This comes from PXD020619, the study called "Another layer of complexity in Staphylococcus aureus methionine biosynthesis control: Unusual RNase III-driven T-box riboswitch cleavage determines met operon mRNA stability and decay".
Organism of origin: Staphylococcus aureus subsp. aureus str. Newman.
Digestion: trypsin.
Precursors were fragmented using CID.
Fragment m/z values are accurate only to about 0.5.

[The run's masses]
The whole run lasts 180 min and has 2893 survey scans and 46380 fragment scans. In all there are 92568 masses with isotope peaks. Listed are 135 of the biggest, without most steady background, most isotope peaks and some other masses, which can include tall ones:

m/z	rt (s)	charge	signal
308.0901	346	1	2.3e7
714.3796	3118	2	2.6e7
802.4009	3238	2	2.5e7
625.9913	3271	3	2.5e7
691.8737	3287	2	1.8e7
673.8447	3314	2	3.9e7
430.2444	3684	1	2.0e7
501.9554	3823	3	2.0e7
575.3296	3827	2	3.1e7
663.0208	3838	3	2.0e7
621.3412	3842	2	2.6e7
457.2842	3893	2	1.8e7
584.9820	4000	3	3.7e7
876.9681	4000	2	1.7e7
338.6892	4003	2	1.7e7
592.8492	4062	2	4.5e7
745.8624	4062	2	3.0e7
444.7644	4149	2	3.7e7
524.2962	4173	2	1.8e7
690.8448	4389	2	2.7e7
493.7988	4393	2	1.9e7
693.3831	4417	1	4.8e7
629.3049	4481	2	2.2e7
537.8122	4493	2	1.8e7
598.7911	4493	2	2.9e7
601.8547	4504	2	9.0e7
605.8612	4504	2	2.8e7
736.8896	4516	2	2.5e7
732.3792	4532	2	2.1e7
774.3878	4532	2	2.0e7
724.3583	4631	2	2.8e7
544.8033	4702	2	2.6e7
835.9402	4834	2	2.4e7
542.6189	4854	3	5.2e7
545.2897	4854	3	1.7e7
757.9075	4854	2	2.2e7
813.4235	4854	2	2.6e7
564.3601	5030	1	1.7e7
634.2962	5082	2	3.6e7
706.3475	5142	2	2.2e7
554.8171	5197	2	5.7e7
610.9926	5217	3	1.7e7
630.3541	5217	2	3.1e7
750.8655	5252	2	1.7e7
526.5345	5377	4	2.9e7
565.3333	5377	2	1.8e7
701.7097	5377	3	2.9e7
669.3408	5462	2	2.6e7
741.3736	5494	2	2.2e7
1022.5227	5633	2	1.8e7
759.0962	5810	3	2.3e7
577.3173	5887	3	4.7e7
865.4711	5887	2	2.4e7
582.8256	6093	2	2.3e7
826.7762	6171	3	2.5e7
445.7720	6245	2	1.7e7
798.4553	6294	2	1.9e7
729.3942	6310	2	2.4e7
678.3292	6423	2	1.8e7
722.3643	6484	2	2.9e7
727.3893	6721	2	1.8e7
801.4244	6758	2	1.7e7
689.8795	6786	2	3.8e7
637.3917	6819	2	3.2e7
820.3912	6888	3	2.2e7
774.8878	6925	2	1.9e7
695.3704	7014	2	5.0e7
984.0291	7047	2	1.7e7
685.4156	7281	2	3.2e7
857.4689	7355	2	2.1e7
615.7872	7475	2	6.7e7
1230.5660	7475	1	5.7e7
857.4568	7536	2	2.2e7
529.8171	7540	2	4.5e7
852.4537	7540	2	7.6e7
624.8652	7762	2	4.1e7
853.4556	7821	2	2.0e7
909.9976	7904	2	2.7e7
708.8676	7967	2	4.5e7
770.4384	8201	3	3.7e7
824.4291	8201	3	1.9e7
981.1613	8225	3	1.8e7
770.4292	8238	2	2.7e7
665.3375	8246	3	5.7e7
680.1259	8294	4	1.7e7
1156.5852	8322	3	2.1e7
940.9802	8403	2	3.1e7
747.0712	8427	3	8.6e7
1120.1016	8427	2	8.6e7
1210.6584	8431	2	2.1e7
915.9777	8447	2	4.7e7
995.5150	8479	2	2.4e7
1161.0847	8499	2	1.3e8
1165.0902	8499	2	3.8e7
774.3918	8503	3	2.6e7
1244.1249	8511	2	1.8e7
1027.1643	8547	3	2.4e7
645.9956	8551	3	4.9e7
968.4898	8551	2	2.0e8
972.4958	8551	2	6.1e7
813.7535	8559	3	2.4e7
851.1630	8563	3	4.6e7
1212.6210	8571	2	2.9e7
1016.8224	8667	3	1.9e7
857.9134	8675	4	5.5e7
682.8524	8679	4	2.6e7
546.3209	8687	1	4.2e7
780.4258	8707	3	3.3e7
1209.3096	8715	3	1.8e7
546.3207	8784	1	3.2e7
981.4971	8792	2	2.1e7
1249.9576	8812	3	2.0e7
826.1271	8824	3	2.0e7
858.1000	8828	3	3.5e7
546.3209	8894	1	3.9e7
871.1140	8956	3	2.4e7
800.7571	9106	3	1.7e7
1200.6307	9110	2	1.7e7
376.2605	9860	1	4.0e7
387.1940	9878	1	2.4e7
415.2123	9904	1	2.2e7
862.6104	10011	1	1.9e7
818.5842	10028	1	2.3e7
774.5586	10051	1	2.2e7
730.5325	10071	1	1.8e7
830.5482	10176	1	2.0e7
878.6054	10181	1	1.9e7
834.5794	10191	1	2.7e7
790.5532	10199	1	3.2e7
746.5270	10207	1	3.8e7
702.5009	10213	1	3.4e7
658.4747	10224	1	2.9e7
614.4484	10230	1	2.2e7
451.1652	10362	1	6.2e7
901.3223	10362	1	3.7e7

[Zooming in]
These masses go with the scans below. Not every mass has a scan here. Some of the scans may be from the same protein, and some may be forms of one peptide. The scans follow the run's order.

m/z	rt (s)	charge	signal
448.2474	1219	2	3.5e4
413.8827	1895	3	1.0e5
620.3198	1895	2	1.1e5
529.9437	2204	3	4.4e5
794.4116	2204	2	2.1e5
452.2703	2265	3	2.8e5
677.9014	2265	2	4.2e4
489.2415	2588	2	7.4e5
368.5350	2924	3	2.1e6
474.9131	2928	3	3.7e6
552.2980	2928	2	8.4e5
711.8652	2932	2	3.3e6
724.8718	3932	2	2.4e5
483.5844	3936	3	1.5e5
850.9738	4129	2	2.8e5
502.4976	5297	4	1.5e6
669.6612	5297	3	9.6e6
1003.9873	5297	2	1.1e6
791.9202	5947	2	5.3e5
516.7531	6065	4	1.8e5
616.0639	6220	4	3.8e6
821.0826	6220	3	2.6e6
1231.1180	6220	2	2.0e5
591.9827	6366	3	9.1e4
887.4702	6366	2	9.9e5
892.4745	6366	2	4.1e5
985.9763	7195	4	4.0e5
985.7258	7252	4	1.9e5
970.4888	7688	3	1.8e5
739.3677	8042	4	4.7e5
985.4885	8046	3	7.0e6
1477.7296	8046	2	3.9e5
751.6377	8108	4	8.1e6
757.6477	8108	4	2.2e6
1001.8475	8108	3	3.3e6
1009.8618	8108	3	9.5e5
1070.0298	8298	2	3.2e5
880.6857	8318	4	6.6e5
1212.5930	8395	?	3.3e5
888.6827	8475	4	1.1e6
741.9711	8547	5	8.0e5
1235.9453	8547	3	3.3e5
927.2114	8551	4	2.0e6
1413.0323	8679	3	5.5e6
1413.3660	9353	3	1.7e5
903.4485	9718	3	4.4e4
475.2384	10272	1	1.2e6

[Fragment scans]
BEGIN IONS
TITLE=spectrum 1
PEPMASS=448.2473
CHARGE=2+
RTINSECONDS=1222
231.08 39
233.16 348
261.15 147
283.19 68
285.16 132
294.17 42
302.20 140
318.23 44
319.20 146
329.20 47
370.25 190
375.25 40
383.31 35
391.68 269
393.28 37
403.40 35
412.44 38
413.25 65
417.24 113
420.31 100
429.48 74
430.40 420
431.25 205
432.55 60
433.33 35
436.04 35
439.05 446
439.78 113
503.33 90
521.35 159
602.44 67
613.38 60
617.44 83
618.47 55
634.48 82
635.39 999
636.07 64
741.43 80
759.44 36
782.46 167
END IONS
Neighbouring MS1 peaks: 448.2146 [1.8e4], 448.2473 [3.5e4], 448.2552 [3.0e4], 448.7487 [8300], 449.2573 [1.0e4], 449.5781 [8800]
Identified fragments: 283.19 [y3]; 420.31 [y4]; 521.35 [y5]; 635.39 [y6]; 318.23 [y6(2+)]; 782.46 [y7]; 391.68 [y7(2+)]; 375.25 [b3]; 613.38 [b5]; 741.43 [b7]; 503.33 [y5-H2O]; 617.44 [y6-H2O]; 233.16 [a2]; 261.15 [b2 or y5(2+)]; 439.05 [p-H2O(2+)]
Best candidate: LFNTHGAK(+8)
Confidence: high, 99%

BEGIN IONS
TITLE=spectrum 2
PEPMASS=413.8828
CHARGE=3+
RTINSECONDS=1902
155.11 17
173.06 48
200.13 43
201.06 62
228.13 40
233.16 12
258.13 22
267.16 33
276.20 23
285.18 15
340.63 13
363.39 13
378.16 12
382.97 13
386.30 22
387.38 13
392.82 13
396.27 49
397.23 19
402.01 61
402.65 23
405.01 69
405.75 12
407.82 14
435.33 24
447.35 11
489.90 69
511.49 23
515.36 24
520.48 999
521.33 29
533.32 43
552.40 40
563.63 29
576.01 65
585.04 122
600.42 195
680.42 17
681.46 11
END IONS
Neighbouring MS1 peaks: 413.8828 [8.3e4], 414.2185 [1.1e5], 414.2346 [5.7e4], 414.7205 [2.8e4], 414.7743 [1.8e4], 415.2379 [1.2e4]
Identified fragments: 435.33 [y8(2+)]; 520.48 [y10(2+)]; 585.04 [y11(2+)]; 201.06 [b2]; 258.13 [b3]; 200.13 [y2-H2O]; 173.06 [a2]
Best candidate: AEGLHGDITQAK
Confidence: high, 99%

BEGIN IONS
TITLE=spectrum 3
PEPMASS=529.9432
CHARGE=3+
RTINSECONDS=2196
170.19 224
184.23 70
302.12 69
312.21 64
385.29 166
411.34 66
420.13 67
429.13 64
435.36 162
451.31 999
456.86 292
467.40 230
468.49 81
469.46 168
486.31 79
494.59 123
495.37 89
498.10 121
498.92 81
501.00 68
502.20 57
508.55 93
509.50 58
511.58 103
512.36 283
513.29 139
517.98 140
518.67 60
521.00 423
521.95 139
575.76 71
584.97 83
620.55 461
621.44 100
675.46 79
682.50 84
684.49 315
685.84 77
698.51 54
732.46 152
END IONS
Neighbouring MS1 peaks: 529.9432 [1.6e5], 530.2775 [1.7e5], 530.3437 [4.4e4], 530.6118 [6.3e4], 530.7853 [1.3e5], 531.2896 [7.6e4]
Identified fragments: 675.46 [y6]; 732.46 [y7]; 435.36 [y8(2+)]; 584.97 [y11(2+)]; 620.55 [y12(2+)]; 684.49 [y13(2+)]; 420.13 [b4]; 685.84 [b13(2+)]; 575.76 [y11-H2O(2+)]
Best candidate: GYKAEGLHGDITQAK
Confidence: high, 99%

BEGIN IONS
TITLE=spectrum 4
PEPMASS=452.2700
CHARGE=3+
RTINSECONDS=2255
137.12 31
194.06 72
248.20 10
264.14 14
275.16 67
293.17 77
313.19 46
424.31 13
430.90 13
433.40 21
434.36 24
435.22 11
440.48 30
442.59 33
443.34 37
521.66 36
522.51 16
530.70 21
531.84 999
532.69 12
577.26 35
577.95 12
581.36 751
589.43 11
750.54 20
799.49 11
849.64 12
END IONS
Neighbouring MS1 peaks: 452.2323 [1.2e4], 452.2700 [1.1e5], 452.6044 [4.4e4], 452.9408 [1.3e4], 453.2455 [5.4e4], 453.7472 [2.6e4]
Identified fragments: 313.19 [y2]; 799.49 [y6]; 531.84 [y8(2+)]; 581.36 [y9(2+)]; 433.40 [y10(3+)]; 194.06 [b2]; 293.17 [b3]; 275.16 [b3-H2O]
Best candidate: GK(+8)VPR(+10)PIFEQR(+10)
Confidence: high, 99%

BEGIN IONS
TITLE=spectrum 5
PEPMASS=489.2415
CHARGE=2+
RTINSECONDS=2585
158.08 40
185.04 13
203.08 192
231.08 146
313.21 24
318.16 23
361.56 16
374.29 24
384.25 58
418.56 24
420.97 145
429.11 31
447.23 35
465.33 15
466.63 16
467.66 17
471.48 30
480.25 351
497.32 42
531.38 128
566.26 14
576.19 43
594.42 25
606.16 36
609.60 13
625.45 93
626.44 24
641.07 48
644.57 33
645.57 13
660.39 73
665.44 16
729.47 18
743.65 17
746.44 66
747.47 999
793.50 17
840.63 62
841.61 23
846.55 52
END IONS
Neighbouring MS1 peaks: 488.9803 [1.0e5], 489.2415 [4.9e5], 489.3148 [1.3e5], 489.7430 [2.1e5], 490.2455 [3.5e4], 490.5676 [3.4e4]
Identified fragments: 313.21 [y2]; 384.25 [y3]; 531.38 [y4]; 660.39 [y5]; 747.47 [y6]; 374.29 [y6(2+)]; 846.55 [y7]; 231.08 [b2]; 318.16 [b3]; 447.23 [b4]; 594.42 [b5]; 203.08 [a2]; 480.25 [p-H2O(2+)]
Best candidate: MVSEFAQR(+10)
Confidence: high, 99%

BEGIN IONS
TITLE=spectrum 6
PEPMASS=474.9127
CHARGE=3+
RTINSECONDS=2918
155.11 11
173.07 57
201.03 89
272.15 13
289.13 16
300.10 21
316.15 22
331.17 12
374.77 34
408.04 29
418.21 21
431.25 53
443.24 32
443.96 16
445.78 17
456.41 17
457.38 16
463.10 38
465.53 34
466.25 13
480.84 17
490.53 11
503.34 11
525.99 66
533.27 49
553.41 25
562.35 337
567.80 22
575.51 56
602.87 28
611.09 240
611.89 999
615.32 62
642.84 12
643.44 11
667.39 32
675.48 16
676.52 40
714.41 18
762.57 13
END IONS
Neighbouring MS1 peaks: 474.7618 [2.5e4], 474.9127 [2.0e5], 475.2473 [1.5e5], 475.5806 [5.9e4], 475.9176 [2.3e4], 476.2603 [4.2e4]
Identified fragments: 418.21 [y4]; 533.27 [y5]; 374.77 [y7(2+)]; 431.25 [y8(2+)]; 611.89 [y11(2+)]; 676.52 [y12(2+)]; 201.03 [b2]; 300.10 [b3]; 463.10 [b4]; 567.80 [b10(2+)]; 553.41 [y10-H2O(2+)]; 602.87 [y11-H2O(2+)]; 667.39 [y12-H2O(2+)]; 173.07 [a2]; 562.35 [y10(2+) or b5]
Best candidate: AEVYVLSKDEGGR
Confidence: high, 99%

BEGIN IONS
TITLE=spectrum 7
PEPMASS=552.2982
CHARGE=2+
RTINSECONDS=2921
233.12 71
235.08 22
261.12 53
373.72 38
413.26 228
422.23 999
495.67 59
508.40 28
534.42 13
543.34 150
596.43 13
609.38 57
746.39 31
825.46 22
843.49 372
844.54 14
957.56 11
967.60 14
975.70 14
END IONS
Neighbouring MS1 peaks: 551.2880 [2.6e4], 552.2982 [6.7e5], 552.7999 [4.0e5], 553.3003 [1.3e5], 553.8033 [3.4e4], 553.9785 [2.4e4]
Identified fragments: 508.40 [y4]; 609.38 [y5]; 746.39 [y6]; 373.72 [y6(2+)]; 843.49 [y7]; 422.23 [y7(2+)]; 261.12 [b2]; 596.43 [b5]; 957.56 [b8]; 825.46 [y7-H2O]; 413.26 [y7-H2O(2+)]; 233.12 [a2]; 543.34 [p-H2O(2+)]; 844.54 [y7 iso1]
Best candidate: IFPHTPYTK
Confidence: high, 99%

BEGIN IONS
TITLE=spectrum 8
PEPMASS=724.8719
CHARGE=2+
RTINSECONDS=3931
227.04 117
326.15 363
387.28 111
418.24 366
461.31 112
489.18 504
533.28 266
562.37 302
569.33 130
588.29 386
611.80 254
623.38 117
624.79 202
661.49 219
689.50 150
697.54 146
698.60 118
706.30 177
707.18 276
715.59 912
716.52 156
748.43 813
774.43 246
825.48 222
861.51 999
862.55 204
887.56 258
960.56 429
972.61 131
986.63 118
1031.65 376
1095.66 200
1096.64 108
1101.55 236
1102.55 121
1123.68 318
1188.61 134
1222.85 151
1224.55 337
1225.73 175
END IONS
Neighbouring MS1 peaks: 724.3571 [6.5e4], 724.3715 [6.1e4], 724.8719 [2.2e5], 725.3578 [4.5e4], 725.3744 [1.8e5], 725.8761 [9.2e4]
Against scan 6, the neutral mass is about 26.01 Da heavier. Recurring here: that scan's y4, y5 and y11(2+). Shifted by that mass: scan 6's b2 to 227.04, b3 to 326.15, b4 to 489.18.
Identified fragments: 418.24 [y4]; 533.28 [y5]; 661.49 [y6]; 748.43 [y7]; 861.51 [y8]; 960.56 [y9]; 1123.68 [y10]; 562.37 [y10(2+)]; 1222.85 [y11]; 611.80 [y11(2+)]; 227.04 [b2]; 326.15 [b3]; 489.18 [b4]; 588.29 [b5]; 1031.65 [b9]; 461.31 [a4]; 715.59 [p-H2O(2+)]; 862.55 [y8 iso1]
Best candidate: (+26)-AEVYVLSKDEGGR
Confidence: fairly high, 85%

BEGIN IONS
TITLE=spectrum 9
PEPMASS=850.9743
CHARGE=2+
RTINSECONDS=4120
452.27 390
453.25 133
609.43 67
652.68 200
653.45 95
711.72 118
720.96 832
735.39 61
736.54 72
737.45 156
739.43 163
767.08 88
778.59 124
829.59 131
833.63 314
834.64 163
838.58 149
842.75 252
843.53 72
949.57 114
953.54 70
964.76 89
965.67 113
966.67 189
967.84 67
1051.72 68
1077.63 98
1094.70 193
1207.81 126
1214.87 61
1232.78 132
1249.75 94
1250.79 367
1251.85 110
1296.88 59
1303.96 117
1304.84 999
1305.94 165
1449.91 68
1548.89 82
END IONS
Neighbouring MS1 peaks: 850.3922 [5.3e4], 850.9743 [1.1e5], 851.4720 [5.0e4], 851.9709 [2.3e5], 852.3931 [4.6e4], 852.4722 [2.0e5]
Identified fragments: 452.27 [y4]; 652.68 [y6]; 965.67 [y9]; 736.54 [b7]; 1249.75 [b12]; 1232.78 [b12-NH3]; 453.25 [y4 iso1]
Best candidate: K(+8)EGNEGLLTVTVPAEK(+8)
Confidence: very low, 25%

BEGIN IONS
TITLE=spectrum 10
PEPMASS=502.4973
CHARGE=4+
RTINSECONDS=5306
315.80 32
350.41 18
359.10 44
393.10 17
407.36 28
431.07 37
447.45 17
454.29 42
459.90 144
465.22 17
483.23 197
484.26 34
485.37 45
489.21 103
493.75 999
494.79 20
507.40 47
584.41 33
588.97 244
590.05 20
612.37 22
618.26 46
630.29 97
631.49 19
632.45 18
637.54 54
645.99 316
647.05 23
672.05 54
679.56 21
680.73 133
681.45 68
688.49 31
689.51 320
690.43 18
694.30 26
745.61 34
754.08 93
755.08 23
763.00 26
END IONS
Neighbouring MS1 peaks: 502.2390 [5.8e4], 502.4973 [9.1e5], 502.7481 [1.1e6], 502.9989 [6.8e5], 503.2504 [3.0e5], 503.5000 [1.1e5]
Identified fragments: 485.37 [y3]; 507.40 [y7(2+)]; 588.97 [y8(2+)]; 645.99 [y9(2+)]; 689.51 [y10(2+)]; 763.00 [y11(2+)]; 483.23 [b4]; 630.29 [b5]; 688.49 [b11(2+)]; 754.08 [y11-H2O(2+)]; 612.37 [b5-H2O]; 489.21 [b8-NH3(2+) or b8-H2O(2+)]; 680.73 [y10-H2O(2+) or y10-NH3(2+)]; 484.26 [b4 iso1]
Best candidate: HTPFFSNYRPQFYFR
Confidence: high, 99%

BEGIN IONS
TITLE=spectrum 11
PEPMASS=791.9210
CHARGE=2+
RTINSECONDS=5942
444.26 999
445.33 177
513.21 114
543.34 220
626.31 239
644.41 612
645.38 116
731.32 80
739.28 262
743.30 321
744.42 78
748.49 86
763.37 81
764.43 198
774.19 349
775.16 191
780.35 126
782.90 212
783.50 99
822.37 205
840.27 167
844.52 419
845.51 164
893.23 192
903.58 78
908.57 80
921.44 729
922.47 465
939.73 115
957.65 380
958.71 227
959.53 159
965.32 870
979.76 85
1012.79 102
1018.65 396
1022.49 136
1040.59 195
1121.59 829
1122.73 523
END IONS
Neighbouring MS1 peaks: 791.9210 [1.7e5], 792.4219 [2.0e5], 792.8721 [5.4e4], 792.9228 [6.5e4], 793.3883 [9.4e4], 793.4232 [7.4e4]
Identified fragments: 444.26 [y4]; 543.34 [y5]; 644.41 [y6]; 743.30 [y7]; 844.52 [y8]; 957.65 [y9]; 513.21 [b5]; 626.31 [b6]; 739.28 [b7]; 1040.59 [b10]; 822.37 [b8-H2O]; 1022.49 [b10-H2O]; 1121.59 [b11-H2O]; 782.90 [p-H2O(2+)]; 445.33 [y4 iso1]; 645.38 [y6 iso1]; 744.42 [y7 iso1]; 845.51 [y8 iso1]; 958.71 [y9 iso1]; 1122.73 [b11-H2O iso1]
Best candidate: (+26)-EGNEGLLTVTVPAEK
Confidence: fairly high, 85%

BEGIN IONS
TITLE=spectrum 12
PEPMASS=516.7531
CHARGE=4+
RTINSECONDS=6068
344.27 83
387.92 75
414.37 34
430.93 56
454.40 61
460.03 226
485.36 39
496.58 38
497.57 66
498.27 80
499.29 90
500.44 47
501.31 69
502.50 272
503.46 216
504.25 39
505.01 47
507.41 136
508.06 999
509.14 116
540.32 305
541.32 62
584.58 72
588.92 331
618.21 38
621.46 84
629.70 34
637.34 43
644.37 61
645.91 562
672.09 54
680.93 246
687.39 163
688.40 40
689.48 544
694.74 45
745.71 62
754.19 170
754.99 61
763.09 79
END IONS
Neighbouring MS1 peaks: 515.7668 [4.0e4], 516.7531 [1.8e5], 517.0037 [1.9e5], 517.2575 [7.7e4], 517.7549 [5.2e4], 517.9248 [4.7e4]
Identified fragments: 485.36 [y3]; 507.41 [y7(2+)]; 588.92 [y8(2+)]; 645.91 [y9(2+)]; 689.48 [y10(2+)]; 460.03 [y10(3+)]; 763.09 [y11(2+)]; 540.32 [b4]; 687.39 [b5]; 344.27 [b5(2+)]; 541.32 [b4 iso1]; 688.40 [b5 iso1]
Best candidate: (cam)-HTPFFSNYRPQFYFR
Confidence: very low, 35%

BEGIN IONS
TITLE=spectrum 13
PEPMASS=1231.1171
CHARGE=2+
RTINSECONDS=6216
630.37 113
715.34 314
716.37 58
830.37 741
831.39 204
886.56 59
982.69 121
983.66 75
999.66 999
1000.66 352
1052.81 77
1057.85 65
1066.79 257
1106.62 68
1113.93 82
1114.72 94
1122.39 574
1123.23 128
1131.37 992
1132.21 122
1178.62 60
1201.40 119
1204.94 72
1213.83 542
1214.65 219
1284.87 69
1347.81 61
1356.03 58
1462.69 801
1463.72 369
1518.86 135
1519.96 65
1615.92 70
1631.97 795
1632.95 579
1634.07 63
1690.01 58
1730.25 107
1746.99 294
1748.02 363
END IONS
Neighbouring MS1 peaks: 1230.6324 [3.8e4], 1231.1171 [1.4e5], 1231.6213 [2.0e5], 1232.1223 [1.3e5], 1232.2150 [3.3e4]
Identified fragments: 886.56 [y7]; 999.66 [y8]; 1114.72 [y9]; 1284.87 [y11]; 1518.86 [y13]; 1631.97 [y14]; 1746.99 [y15]; 1066.79 [y18(2+)]; 1131.37 [y19(2+)]; 715.34 [b6]; 830.37 [b7]; 1106.62 [b9]; 1347.81 [b12]; 1462.69 [b13]; 982.69 [y8-NH3]; 716.37 [b6 iso1]; 831.39 [b7 iso1]; 983.66 [y8-NH3 iso1]; 1000.66 [y8 iso1]; 1463.72 [b13 iso1]; 1519.96 [y13 iso1]; 1632.95 [y14 iso1]; 1748.02 [y15 iso1]
Best candidate: AEERNDDLYAGIDLINNKLER
Confidence: high, 99%

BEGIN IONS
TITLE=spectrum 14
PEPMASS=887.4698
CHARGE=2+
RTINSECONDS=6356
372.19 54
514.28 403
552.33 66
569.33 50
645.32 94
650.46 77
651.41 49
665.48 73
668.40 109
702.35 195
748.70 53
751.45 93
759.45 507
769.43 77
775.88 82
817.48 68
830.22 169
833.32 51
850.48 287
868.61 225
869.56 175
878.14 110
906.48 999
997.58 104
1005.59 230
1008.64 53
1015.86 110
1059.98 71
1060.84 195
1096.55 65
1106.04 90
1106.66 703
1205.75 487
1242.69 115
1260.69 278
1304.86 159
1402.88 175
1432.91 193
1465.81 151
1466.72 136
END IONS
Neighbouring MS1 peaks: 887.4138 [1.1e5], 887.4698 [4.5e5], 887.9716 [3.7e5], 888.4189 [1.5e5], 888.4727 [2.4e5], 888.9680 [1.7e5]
Identified fragments: 514.28 [y4]; 645.32 [y5]; 702.35 [y6]; 759.45 [y7]; 906.48 [y8]; 1005.59 [y9]; 1106.66 [y10]; 1205.75 [y11]; 1304.86 [y12]; 1432.91 [y13]; 569.33 [b6]; 668.40 [b7]; 769.43 [b8]; 868.61 [b9]; 1015.86 [b10]; 1260.69 [b13]; 552.33 [b6-NH3]; 650.46 [b7-H2O]; 751.45 [b8-H2O]; 850.48 [b9-H2O]; 997.58 [b10-H2O]; 1242.69 [b13-H2O]
Best candidate: GQGVQVVTVFGGMPIER
Confidence: high, 99%

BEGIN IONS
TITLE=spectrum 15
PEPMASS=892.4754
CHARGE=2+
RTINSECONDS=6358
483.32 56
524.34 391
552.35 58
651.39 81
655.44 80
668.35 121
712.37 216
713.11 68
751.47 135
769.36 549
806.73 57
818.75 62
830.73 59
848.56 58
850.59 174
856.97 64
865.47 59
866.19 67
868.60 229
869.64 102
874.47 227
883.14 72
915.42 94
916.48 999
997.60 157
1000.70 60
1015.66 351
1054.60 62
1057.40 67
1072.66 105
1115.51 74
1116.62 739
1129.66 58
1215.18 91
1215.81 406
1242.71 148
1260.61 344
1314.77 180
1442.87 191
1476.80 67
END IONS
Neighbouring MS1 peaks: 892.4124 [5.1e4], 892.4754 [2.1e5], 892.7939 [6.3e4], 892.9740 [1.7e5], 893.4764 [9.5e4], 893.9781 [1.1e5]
Against scan 14, this peptide measures about 10.01 Da heavier. Recurring here: that scan's b7, b9 and b13. Shifted by that mass: that scan's y4 to 524.34, y5 to 655.44, y6 to 712.37, y8 to 916.48, y9 to 1015.66.
Identified fragments: 524.34 [y4]; 655.44 [y5]; 712.37 [y6]; 916.48 [y8]; 1015.66 [y9]; 1116.62 [y10]; 1215.81 [y11]; 1314.77 [y12]; 1442.87 [y13]; 668.35 [b7]; 868.60 [b9]; 1072.66 [b11]; 1129.66 [b12]; 1260.61 [b13]; 713.11 [y13-H2O(2+)]; 552.35 [b6-NH3]; 651.39 [b7-NH3]; 850.59 [b9-H2O]; 1054.60 [b11-H2O]; 1242.71 [b13-H2O]; 751.47 [b8-H2O or y7-H2O]; 769.36 [y7 or b8]; 997.60 [b10-H2O or y9-H2O]; 869.64 [b9 iso1]
Best candidate: GQGVQVVTVFGGMPIER(+10)
Confidence: high, 99%

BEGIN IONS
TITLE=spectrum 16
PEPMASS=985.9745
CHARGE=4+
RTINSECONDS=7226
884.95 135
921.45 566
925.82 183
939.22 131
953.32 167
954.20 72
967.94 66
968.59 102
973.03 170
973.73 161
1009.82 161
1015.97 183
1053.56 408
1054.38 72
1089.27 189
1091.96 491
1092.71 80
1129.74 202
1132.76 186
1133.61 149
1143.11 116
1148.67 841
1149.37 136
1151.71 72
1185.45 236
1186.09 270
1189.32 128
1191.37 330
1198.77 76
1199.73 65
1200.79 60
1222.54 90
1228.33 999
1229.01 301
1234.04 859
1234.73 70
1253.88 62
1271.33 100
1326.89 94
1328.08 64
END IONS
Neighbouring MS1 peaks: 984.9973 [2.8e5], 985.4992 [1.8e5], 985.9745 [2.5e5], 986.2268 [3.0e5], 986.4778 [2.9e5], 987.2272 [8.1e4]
Identified fragments: 1089.27 [y18(2+)]; 1132.76 [y19(2+)]; 1189.32 [y20(2+)]; 1326.89 [y22(2+)]; 884.95 [y22(3+)]; 973.03 [y24(3+)]; 1053.56 [y26(3+)]; 939.22 [y15(2+) or y23(3+)]
Best candidate: IQQQGLDLQTYFQISGQDETQLREQMKDDAEQR at M+1
Confidence: medium, 65%

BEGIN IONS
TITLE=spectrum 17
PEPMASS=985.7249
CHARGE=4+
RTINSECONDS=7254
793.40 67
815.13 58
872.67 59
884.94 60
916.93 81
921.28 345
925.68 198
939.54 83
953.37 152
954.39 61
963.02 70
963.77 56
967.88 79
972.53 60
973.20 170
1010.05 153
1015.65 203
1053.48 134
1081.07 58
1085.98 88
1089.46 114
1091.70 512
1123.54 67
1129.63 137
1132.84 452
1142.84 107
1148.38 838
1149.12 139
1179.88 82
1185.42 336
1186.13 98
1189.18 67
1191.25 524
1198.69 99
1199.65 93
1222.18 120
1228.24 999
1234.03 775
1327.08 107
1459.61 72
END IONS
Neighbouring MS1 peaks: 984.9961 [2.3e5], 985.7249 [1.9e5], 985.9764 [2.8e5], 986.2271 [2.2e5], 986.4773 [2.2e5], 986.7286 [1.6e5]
Identified fragments: 1089.46 [y18(2+)]; 1132.84 [y19(2+)]; 1189.18 [y20(2+)]; 1327.08 [y22(2+)]; 884.94 [y22(3+)]; 1015.65 [y25(3+)]; 1053.48 [y26(3+)]; 1091.70 [y27(3+)]; 1148.38 [y29(3+)]; 1191.25 [y30(3+)]; 1234.03 [y31(3+)]
Best candidate: IQQQGLDLQTYFQISGQDETQLREQMKDDAEQR
Confidence: fairly high, 90%

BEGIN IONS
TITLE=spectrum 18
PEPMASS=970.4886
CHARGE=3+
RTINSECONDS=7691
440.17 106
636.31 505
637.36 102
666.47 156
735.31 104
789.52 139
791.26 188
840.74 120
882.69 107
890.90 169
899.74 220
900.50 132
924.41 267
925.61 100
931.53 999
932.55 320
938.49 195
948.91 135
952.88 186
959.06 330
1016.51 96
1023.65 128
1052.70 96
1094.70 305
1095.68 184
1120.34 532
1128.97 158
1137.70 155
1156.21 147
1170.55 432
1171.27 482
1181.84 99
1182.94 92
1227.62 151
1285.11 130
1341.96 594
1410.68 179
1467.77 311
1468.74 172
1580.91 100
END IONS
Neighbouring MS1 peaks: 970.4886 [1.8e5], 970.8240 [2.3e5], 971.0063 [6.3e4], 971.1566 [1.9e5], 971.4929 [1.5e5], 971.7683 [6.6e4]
Identified fragments: 636.31 [y5]; 735.31 [y6]; 931.53 [y8]; 1094.70 [y9]; 789.52 [y13(2+)]; 1120.34 [y19(2+)]; 1170.55 [y20(2+)]; 1227.62 [y21(2+)]; 1285.11 [y22(2+)]; 1341.96 [y23(2+)]; 1137.70 [b20(2+)]; 440.17 [b4-NH3]; 938.49 [b9-NH3]; 899.74 [b16-H2O(2+)]; 637.36 [y5 iso1]; 932.55 [y8 iso1]; 1095.68 [y9 iso1]
Best candidate: QVNDITGNIDFDKLNQYPVVPMNFK
Confidence: fairly high, 90%

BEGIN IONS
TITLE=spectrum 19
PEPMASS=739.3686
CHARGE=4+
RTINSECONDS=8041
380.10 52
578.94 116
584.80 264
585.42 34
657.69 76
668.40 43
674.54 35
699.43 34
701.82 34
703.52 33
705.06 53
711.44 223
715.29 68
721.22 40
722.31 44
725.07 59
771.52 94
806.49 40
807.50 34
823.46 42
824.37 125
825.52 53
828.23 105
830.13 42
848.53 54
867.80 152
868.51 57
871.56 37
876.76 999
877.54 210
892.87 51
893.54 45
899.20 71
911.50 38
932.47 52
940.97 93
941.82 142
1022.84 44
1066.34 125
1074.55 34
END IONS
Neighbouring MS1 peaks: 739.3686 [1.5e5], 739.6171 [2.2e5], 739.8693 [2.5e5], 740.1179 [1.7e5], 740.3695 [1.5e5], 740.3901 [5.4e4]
Identified fragments: 848.53 [y7]; 771.52 [y13(2+)]; 828.23 [y14(2+)]; 876.76 [y15(2+)]; 584.80 [y15(3+)]; 940.97 [y16(2+)]; 1066.34 [y18(2+)]; 711.44 [y18(3+)]; 668.40 [b5]; 824.37 [b7]; 911.50 [b8]; 1074.55 [b9]; 867.80 [y15-H2O(2+) or y15-NH3(2+)]; 825.52 [b7 iso1]
Best candidate: FLDEYGVSYEPIDIVQHTPTINEFK
Confidence: fairly high, 90%

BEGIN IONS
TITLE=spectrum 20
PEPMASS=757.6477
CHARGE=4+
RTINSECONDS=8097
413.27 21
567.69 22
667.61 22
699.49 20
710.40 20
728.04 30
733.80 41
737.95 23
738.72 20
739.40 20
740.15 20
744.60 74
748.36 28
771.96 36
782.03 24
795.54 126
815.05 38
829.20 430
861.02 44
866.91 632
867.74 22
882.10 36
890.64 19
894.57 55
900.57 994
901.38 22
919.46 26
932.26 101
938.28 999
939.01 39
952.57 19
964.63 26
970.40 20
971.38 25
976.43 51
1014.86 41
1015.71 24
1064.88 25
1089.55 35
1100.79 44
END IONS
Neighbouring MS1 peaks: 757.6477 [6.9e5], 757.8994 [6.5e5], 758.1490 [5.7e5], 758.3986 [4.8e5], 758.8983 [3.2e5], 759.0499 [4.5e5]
Identified fragments: 900.57 [y15(2+)]; 1100.79 [y19(2+)]; 829.20 [y22(3+)]; 866.91 [y23(3+)]; 938.28 [y25(3+)]; 932.26 [y25-H2O(3+)]; 413.27 [b4-NH3]
Best candidate: TNLTLTAIAEAEK(+8)IEATDEDIDK(+8)ELEK(+8)
Confidence: high, 99%

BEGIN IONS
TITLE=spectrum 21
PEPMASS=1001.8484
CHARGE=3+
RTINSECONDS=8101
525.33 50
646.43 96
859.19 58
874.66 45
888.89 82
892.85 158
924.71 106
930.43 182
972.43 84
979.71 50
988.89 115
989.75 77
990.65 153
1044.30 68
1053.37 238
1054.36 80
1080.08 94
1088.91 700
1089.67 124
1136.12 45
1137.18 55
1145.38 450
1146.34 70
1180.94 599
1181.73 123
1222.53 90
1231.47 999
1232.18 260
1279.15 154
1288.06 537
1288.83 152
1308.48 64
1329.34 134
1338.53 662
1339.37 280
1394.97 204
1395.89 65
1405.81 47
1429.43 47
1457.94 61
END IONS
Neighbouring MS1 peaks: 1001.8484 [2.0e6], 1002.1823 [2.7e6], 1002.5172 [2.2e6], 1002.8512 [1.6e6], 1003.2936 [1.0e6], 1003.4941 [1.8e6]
Relative to scan 20, the neutral mass is about 24.04 Da lighter. Shifted by that mass, divided by the ion's charge: scan 20's y15(2+) to 888.89, y19(2+) to 1088.91, y25(3+) to 930.43.
Identified fragments: 646.43 [y5]; 874.66 [y7]; 1405.81 [y12]; 888.89 [y15(2+)]; 988.89 [y17(2+)]; 1053.37 [y18(2+)]; 1088.91 [y19(2+)]; 1145.38 [y20(2+)]; 1180.94 [y21(2+)]; 1231.47 [y22(2+)]; 1288.06 [y23(2+)]; 1338.53 [y24(2+)]; 892.85 [y24(3+)]; 1394.97 [y25(2+)]; 930.43 [y25(3+)]; 1308.48 [b24(2+)]; 1429.43 [b26(2+)]; 972.43 [y8-NH3]; 979.71 [y17-H2O(2+)]; 1136.12 [y20-H2O(2+)]; 1329.34 [y24-H2O(2+)]; 525.33 [b5-H2O]
Best candidate: TNLTLTAIAEAEKIEATDEDIDKELEK
Confidence: high, 99%

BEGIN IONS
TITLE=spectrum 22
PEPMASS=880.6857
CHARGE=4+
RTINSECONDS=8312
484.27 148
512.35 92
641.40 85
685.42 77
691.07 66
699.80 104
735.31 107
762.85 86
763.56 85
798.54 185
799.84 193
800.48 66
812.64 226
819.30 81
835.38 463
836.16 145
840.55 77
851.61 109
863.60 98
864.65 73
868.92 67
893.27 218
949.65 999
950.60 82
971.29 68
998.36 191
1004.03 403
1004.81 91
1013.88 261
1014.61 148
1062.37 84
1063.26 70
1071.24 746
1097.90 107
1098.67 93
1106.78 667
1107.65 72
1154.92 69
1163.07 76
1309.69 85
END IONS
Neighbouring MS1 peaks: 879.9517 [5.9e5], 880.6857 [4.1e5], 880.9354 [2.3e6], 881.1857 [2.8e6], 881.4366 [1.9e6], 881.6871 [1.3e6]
Identified fragments: 840.55 [y6]; 835.38 [y14(2+)]; 1013.88 [y17(2+)]; 1163.07 [y20(2+)]; 971.29 [y25(3+)]; 512.35 [b4]; 851.61 [b7]; 1309.69 [b11]; 691.07 [b12(2+)]; 868.92 [b15(2+)]; 1062.37 [b19(2+)]; 484.27 [a4]; 812.64 [b14(2+) or y21-H2O(3+)]
Best candidate: FK(+8)EVPELTDEIANELDAEANTVNEYK(+8)ENLR(+10)
Confidence: fairly high, 90%

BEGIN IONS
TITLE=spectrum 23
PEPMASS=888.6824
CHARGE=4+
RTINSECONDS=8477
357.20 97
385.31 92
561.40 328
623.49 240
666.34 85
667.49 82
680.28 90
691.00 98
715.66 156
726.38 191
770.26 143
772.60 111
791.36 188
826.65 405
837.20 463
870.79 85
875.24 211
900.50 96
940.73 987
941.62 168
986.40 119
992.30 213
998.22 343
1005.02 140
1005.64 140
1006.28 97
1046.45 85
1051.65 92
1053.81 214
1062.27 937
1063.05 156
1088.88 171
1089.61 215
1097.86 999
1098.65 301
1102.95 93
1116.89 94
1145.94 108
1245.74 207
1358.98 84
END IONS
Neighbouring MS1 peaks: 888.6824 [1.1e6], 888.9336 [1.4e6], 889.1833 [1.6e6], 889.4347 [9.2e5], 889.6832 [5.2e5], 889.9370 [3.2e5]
Identified fragments: 691.00 [y11(2+)]; 826.65 [y14(2+)]; 940.73 [y16(2+)]; 1005.02 [y17(2+)]; 1062.27 [y18(2+)]; 1097.86 [y19(2+)]; 998.22 [y26(3+)]; 561.40 [b4]; 900.50 [b7]; 1245.74 [b10]; 623.49 [b10(2+)]; 680.28 [b11(2+)]; 715.66 [b12(2+)]; 772.60 [b13(2+)]; 837.20 [b14(2+)]; 986.40 [b17(2+)]; 385.31 [y3-NH3 or b6-H2O(2+)]
Best candidate: (cam)-FKEVPELTDEIANELDAEANTVDEYKENLR
Confidence: very low, 30%

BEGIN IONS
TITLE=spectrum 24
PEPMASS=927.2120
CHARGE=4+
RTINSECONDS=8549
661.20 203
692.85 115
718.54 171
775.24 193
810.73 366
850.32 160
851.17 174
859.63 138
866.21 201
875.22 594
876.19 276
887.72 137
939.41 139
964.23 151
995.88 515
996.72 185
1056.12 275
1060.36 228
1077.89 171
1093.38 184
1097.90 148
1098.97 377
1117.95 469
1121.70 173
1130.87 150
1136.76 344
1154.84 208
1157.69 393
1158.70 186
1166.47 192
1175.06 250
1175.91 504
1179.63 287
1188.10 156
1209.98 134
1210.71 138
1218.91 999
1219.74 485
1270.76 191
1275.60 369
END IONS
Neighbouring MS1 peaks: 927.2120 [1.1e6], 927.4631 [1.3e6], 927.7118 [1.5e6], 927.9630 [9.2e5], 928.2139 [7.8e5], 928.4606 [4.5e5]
Identified fragments: 718.54 [y13(2+)]; 810.73 [y15(2+)]; 875.22 [y16(2+)]; 939.41 [y17(2+)]; 995.88 [y18(2+)]; 1060.36 [y19(2+)]; 1117.95 [y20(2+)]; 1175.06 [y21(2+)]; 1218.91 [y22(2+)]; 1275.60 [y23(2+)]; 1098.97 [y29(3+)]; 1157.69 [b10]; 1270.76 [b11]; 1158.70 [b10 iso1]
Best candidate: GLEIEKQETELSDDELQEAIDHSLGHLAEMVVK
Confidence: fairly high, 90%

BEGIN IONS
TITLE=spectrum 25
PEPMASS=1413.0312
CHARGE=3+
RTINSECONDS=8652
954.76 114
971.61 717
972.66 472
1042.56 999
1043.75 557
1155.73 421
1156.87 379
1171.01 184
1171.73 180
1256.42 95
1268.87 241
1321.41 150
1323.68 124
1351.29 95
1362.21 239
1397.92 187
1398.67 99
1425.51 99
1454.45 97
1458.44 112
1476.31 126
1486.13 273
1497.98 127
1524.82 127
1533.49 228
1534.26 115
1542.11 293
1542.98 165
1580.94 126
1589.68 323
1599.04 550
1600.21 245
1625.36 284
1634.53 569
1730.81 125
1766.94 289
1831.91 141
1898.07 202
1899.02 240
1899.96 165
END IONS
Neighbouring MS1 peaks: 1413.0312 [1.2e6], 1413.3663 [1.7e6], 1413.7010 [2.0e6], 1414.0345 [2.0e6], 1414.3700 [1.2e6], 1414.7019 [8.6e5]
Identified fragments: 971.61 [y9]; 1042.56 [y10]; 1155.73 [y11]; 1268.87 [y12]; 1397.92 [y13]; 1171.01 [y22(2+)]; 1351.29 [y25(2+)]; 1831.91 [y34(2+)]; 1766.94 [b17]; 1898.07 [b18]; 1542.11 [b29(2+)]; 1580.94 [y15-NH3]; 1362.21 [b26-H2O(2+)]; 1476.31 [b28-H2O(2+)]; 972.66 [y9 iso1]; 1043.75 [y10 iso1]; 1156.87 [y11 iso1]; 1899.02 [b18 iso1]
Best candidate: TTDVTGVVHLPEGTEMVMPGDNVEMTVELIAPIAIEDGTR
Confidence: low, 60%

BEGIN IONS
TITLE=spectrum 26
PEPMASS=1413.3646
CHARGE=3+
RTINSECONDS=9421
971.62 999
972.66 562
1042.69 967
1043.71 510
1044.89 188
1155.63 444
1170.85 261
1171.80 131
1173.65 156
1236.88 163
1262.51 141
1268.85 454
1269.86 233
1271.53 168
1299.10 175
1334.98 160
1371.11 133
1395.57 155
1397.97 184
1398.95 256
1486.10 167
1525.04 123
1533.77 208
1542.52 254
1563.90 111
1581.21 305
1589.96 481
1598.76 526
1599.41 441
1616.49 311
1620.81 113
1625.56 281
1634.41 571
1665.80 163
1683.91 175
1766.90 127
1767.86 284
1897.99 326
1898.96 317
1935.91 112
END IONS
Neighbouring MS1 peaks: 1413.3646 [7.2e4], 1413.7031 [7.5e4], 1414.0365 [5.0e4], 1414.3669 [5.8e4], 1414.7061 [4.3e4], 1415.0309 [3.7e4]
Identified fragments: 971.62 [y9]; 1042.69 [y10]; 1155.63 [y11]; 1268.85 [y12]; 1397.97 [y13]; 1236.88 [y23(2+)]; 1766.90 [b17]; 1897.99 [b18]; 1486.10 [b28(2+)]; 1542.52 [b29(2+)]; 1598.76 [b30(2+)]; 1634.41 [b31(2+)]; 1589.96 [b30-H2O(2+)]; 1625.56 [b31-H2O(2+)]; 972.66 [y9 iso1]; 1043.71 [y10 iso1]; 1269.86 [y12 iso1]; 1898.96 [b18 iso1]
Best candidate: TTDVTGVVHLPEGTEMVMPGDN(deam)VEMTVELIAPIAIEDGTR
Confidence: very low, 30%
Not ruled out: TTDVTGVVHLPEGTEMVMPGDNVEMTVELIAPIAIEDGTR at M+1 (very low, 20%)
The extra dalton could be deamidation or an isotope peak.

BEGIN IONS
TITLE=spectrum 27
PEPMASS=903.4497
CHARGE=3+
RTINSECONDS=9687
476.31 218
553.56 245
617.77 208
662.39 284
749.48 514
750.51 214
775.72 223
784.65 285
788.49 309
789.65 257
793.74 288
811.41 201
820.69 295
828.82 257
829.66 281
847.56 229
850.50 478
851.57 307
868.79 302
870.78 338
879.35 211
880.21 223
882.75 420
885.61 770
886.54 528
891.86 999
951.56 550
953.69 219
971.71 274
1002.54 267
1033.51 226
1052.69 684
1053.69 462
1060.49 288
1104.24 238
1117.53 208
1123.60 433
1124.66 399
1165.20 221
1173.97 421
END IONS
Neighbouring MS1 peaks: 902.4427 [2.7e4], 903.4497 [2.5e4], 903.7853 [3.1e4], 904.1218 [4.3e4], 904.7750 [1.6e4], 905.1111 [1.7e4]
Identified fragments: 476.31 [y4]; 662.39 [y5]; 749.48 [y6]; 850.50 [y7]; 951.56 [y8]; 1052.69 [y9]; 1123.60 [y10]; 793.74 [b15(2+)]; 828.82 [b16(2+)]; 879.35 [b17(2+)]; 1173.97 [b22(2+)]; 971.71 [b19-H2O(2+)]; 750.51 [y6 iso1]; 851.57 [y7 iso1]; 1053.69 [y9 iso1]
Best candidate: SKGGNYVTFGEFGLQATTTSWITSR
Confidence: fairly high, 90%

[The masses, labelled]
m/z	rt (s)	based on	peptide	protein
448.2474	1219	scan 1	LFNTHGAK(+8)	Uncharacterized protein (A0A0H3KF92)
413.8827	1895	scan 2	AEGLHGDITQAK	cshA
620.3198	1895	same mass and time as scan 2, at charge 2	AEGLHGDITQAK	cshA
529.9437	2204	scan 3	GYKAEGLHGDITQAK	cshA
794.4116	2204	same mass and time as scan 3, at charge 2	GYKAEGLHGDITQAK	cshA
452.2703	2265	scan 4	GK(+8)VPR(+10)PIFEQR(+10)	tig
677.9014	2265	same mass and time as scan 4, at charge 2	GK(+8)VPR(+10)PIFEQR(+10)	tig
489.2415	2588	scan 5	MVSEFAQR(+10)	tig
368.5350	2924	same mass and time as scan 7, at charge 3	IFPHTPYTK	rplP
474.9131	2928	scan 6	AEVYVLSKDEGGR	tuf
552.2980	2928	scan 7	IFPHTPYTK	rplP
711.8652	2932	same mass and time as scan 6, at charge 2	AEVYVLSKDEGGR	tuf
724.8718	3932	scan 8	(+26)-AEVYVLSKDEGGR	tuf
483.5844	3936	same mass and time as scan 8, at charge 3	(+26)-AEVYVLSKDEGGR	tuf
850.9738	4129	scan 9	K(+8)EGNEGLLTVTVPAEK(+8) (only a guess)	tig, if the peptide is right
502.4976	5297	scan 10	HTPFFSNYRPQFYFR	tuf
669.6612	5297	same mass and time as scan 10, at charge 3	HTPFFSNYRPQFYFR	tuf
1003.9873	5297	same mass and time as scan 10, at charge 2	HTPFFSNYRPQFYFR	tuf
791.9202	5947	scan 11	(+26)-EGNEGLLTVTVPAEK	tig
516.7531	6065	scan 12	(cam)-HTPFFSNYRPQFYFR (only a guess)	tuf, if the peptide is right
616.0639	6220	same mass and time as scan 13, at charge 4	AEERNDDLYAGIDLINNKLER	hpf
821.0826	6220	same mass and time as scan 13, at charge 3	AEERNDDLYAGIDLINNKLER	hpf
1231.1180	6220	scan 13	AEERNDDLYAGIDLINNKLER	hpf
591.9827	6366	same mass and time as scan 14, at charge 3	GQGVQVVTVFGGMPIER	cshA
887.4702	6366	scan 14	GQGVQVVTVFGGMPIER	cshA
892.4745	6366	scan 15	GQGVQVVTVFGGMPIER(+10)	cshA
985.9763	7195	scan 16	IQQQGLDLQTYFQISGQDETQLREQMKDDAEQR at M+1 (uncertain)	tig, if the peptide is right
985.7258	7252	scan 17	IQQQGLDLQTYFQISGQDETQLREQMKDDAEQR	tig
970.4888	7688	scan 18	QVNDITGNIDFDKLNQYPVVPMNFK	YpoC-like domain-containing protein (A0A0H3K8K3)
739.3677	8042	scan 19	FLDEYGVSYEPIDIVQHTPTINEFK	Uncharacterized protein (A0A0H3KF92)
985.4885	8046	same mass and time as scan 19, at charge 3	FLDEYGVSYEPIDIVQHTPTINEFK	Uncharacterized protein (A0A0H3KF92)
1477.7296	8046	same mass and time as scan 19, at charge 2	FLDEYGVSYEPIDIVQHTPTINEFK	Uncharacterized protein (A0A0H3KF92)
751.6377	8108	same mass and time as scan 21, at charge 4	TNLTLTAIAEAEKIEATDEDIDKELEK	tig
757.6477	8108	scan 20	TNLTLTAIAEAEK(+8)IEATDEDIDK(+8)ELEK(+8)	tig
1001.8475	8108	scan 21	TNLTLTAIAEAEKIEATDEDIDKELEK	tig
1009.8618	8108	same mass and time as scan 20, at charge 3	TNLTLTAIAEAEK(+8)IEATDEDIDK(+8)ELEK(+8)	tig
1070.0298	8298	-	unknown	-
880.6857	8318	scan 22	FK(+8)EVPELTDEIANELDAEANTVNEYK(+8)ENLR(+10)	a variant or close relative of tig
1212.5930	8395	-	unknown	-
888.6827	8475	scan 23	(cam)-FKEVPELTDEIANELDAEANTVDEYKENLR (only a guess)	tig, if the peptide is right
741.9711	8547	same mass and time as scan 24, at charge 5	GLEIEKQETELSDDELQEAIDHSLGHLAEMVVK	tig
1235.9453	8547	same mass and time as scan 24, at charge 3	GLEIEKQETELSDDELQEAIDHSLGHLAEMVVK	tig
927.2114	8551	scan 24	GLEIEKQETELSDDELQEAIDHSLGHLAEMVVK	tig
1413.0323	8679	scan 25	TTDVTGVVHLPEGTEMVMPGDNVEMTVELIAPIAIEDGTR (uncertain)	tuf, if the peptide is right
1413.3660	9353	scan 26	TTDVTGVVHLPEGTEMVMPGDN(deam)VEMTVELIAPIAIEDGTR (only a guess)	tuf, if the peptide is right
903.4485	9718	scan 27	SKGGNYVTFGEFGLQATTTSWITSR	rplP
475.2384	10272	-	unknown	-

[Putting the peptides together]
- Scans 1 and 19: 2 peptides of Uncharacterized protein (NWMN_0775, A0A0H3KF92). These scans cover residues 19-43 and 56-63 of its 118 residues.
- Scans 2, 3, 14 and 15: 3 peptides of DEAD-box ATP-dependent RNA helicase CshA (cshA, Q99SH6). These scans cover residues 95-111 and 264-278 of its 506 residues.
- Scans 4, 5, 11, 17, 20, 21, 22 and 24: 7 peptides of Trigger factor (tig, P66934) or of its close relatives. Scans 9, 16 and 23 may belong here too.
- Scans 6, 8 and 10: 2 peptides of Elongation factor Tu (tuf, A6QEK0). These scans cover residues 307-334 of its 394 residues. Scans 12, 25 and 26 may belong here too.
- Scans 7 and 27: 2 peptides of Large ribosomal subunit protein uL16 (rplP, A6QJ85). These scans cover residues 21-45 and 68-76 of its 144 residues.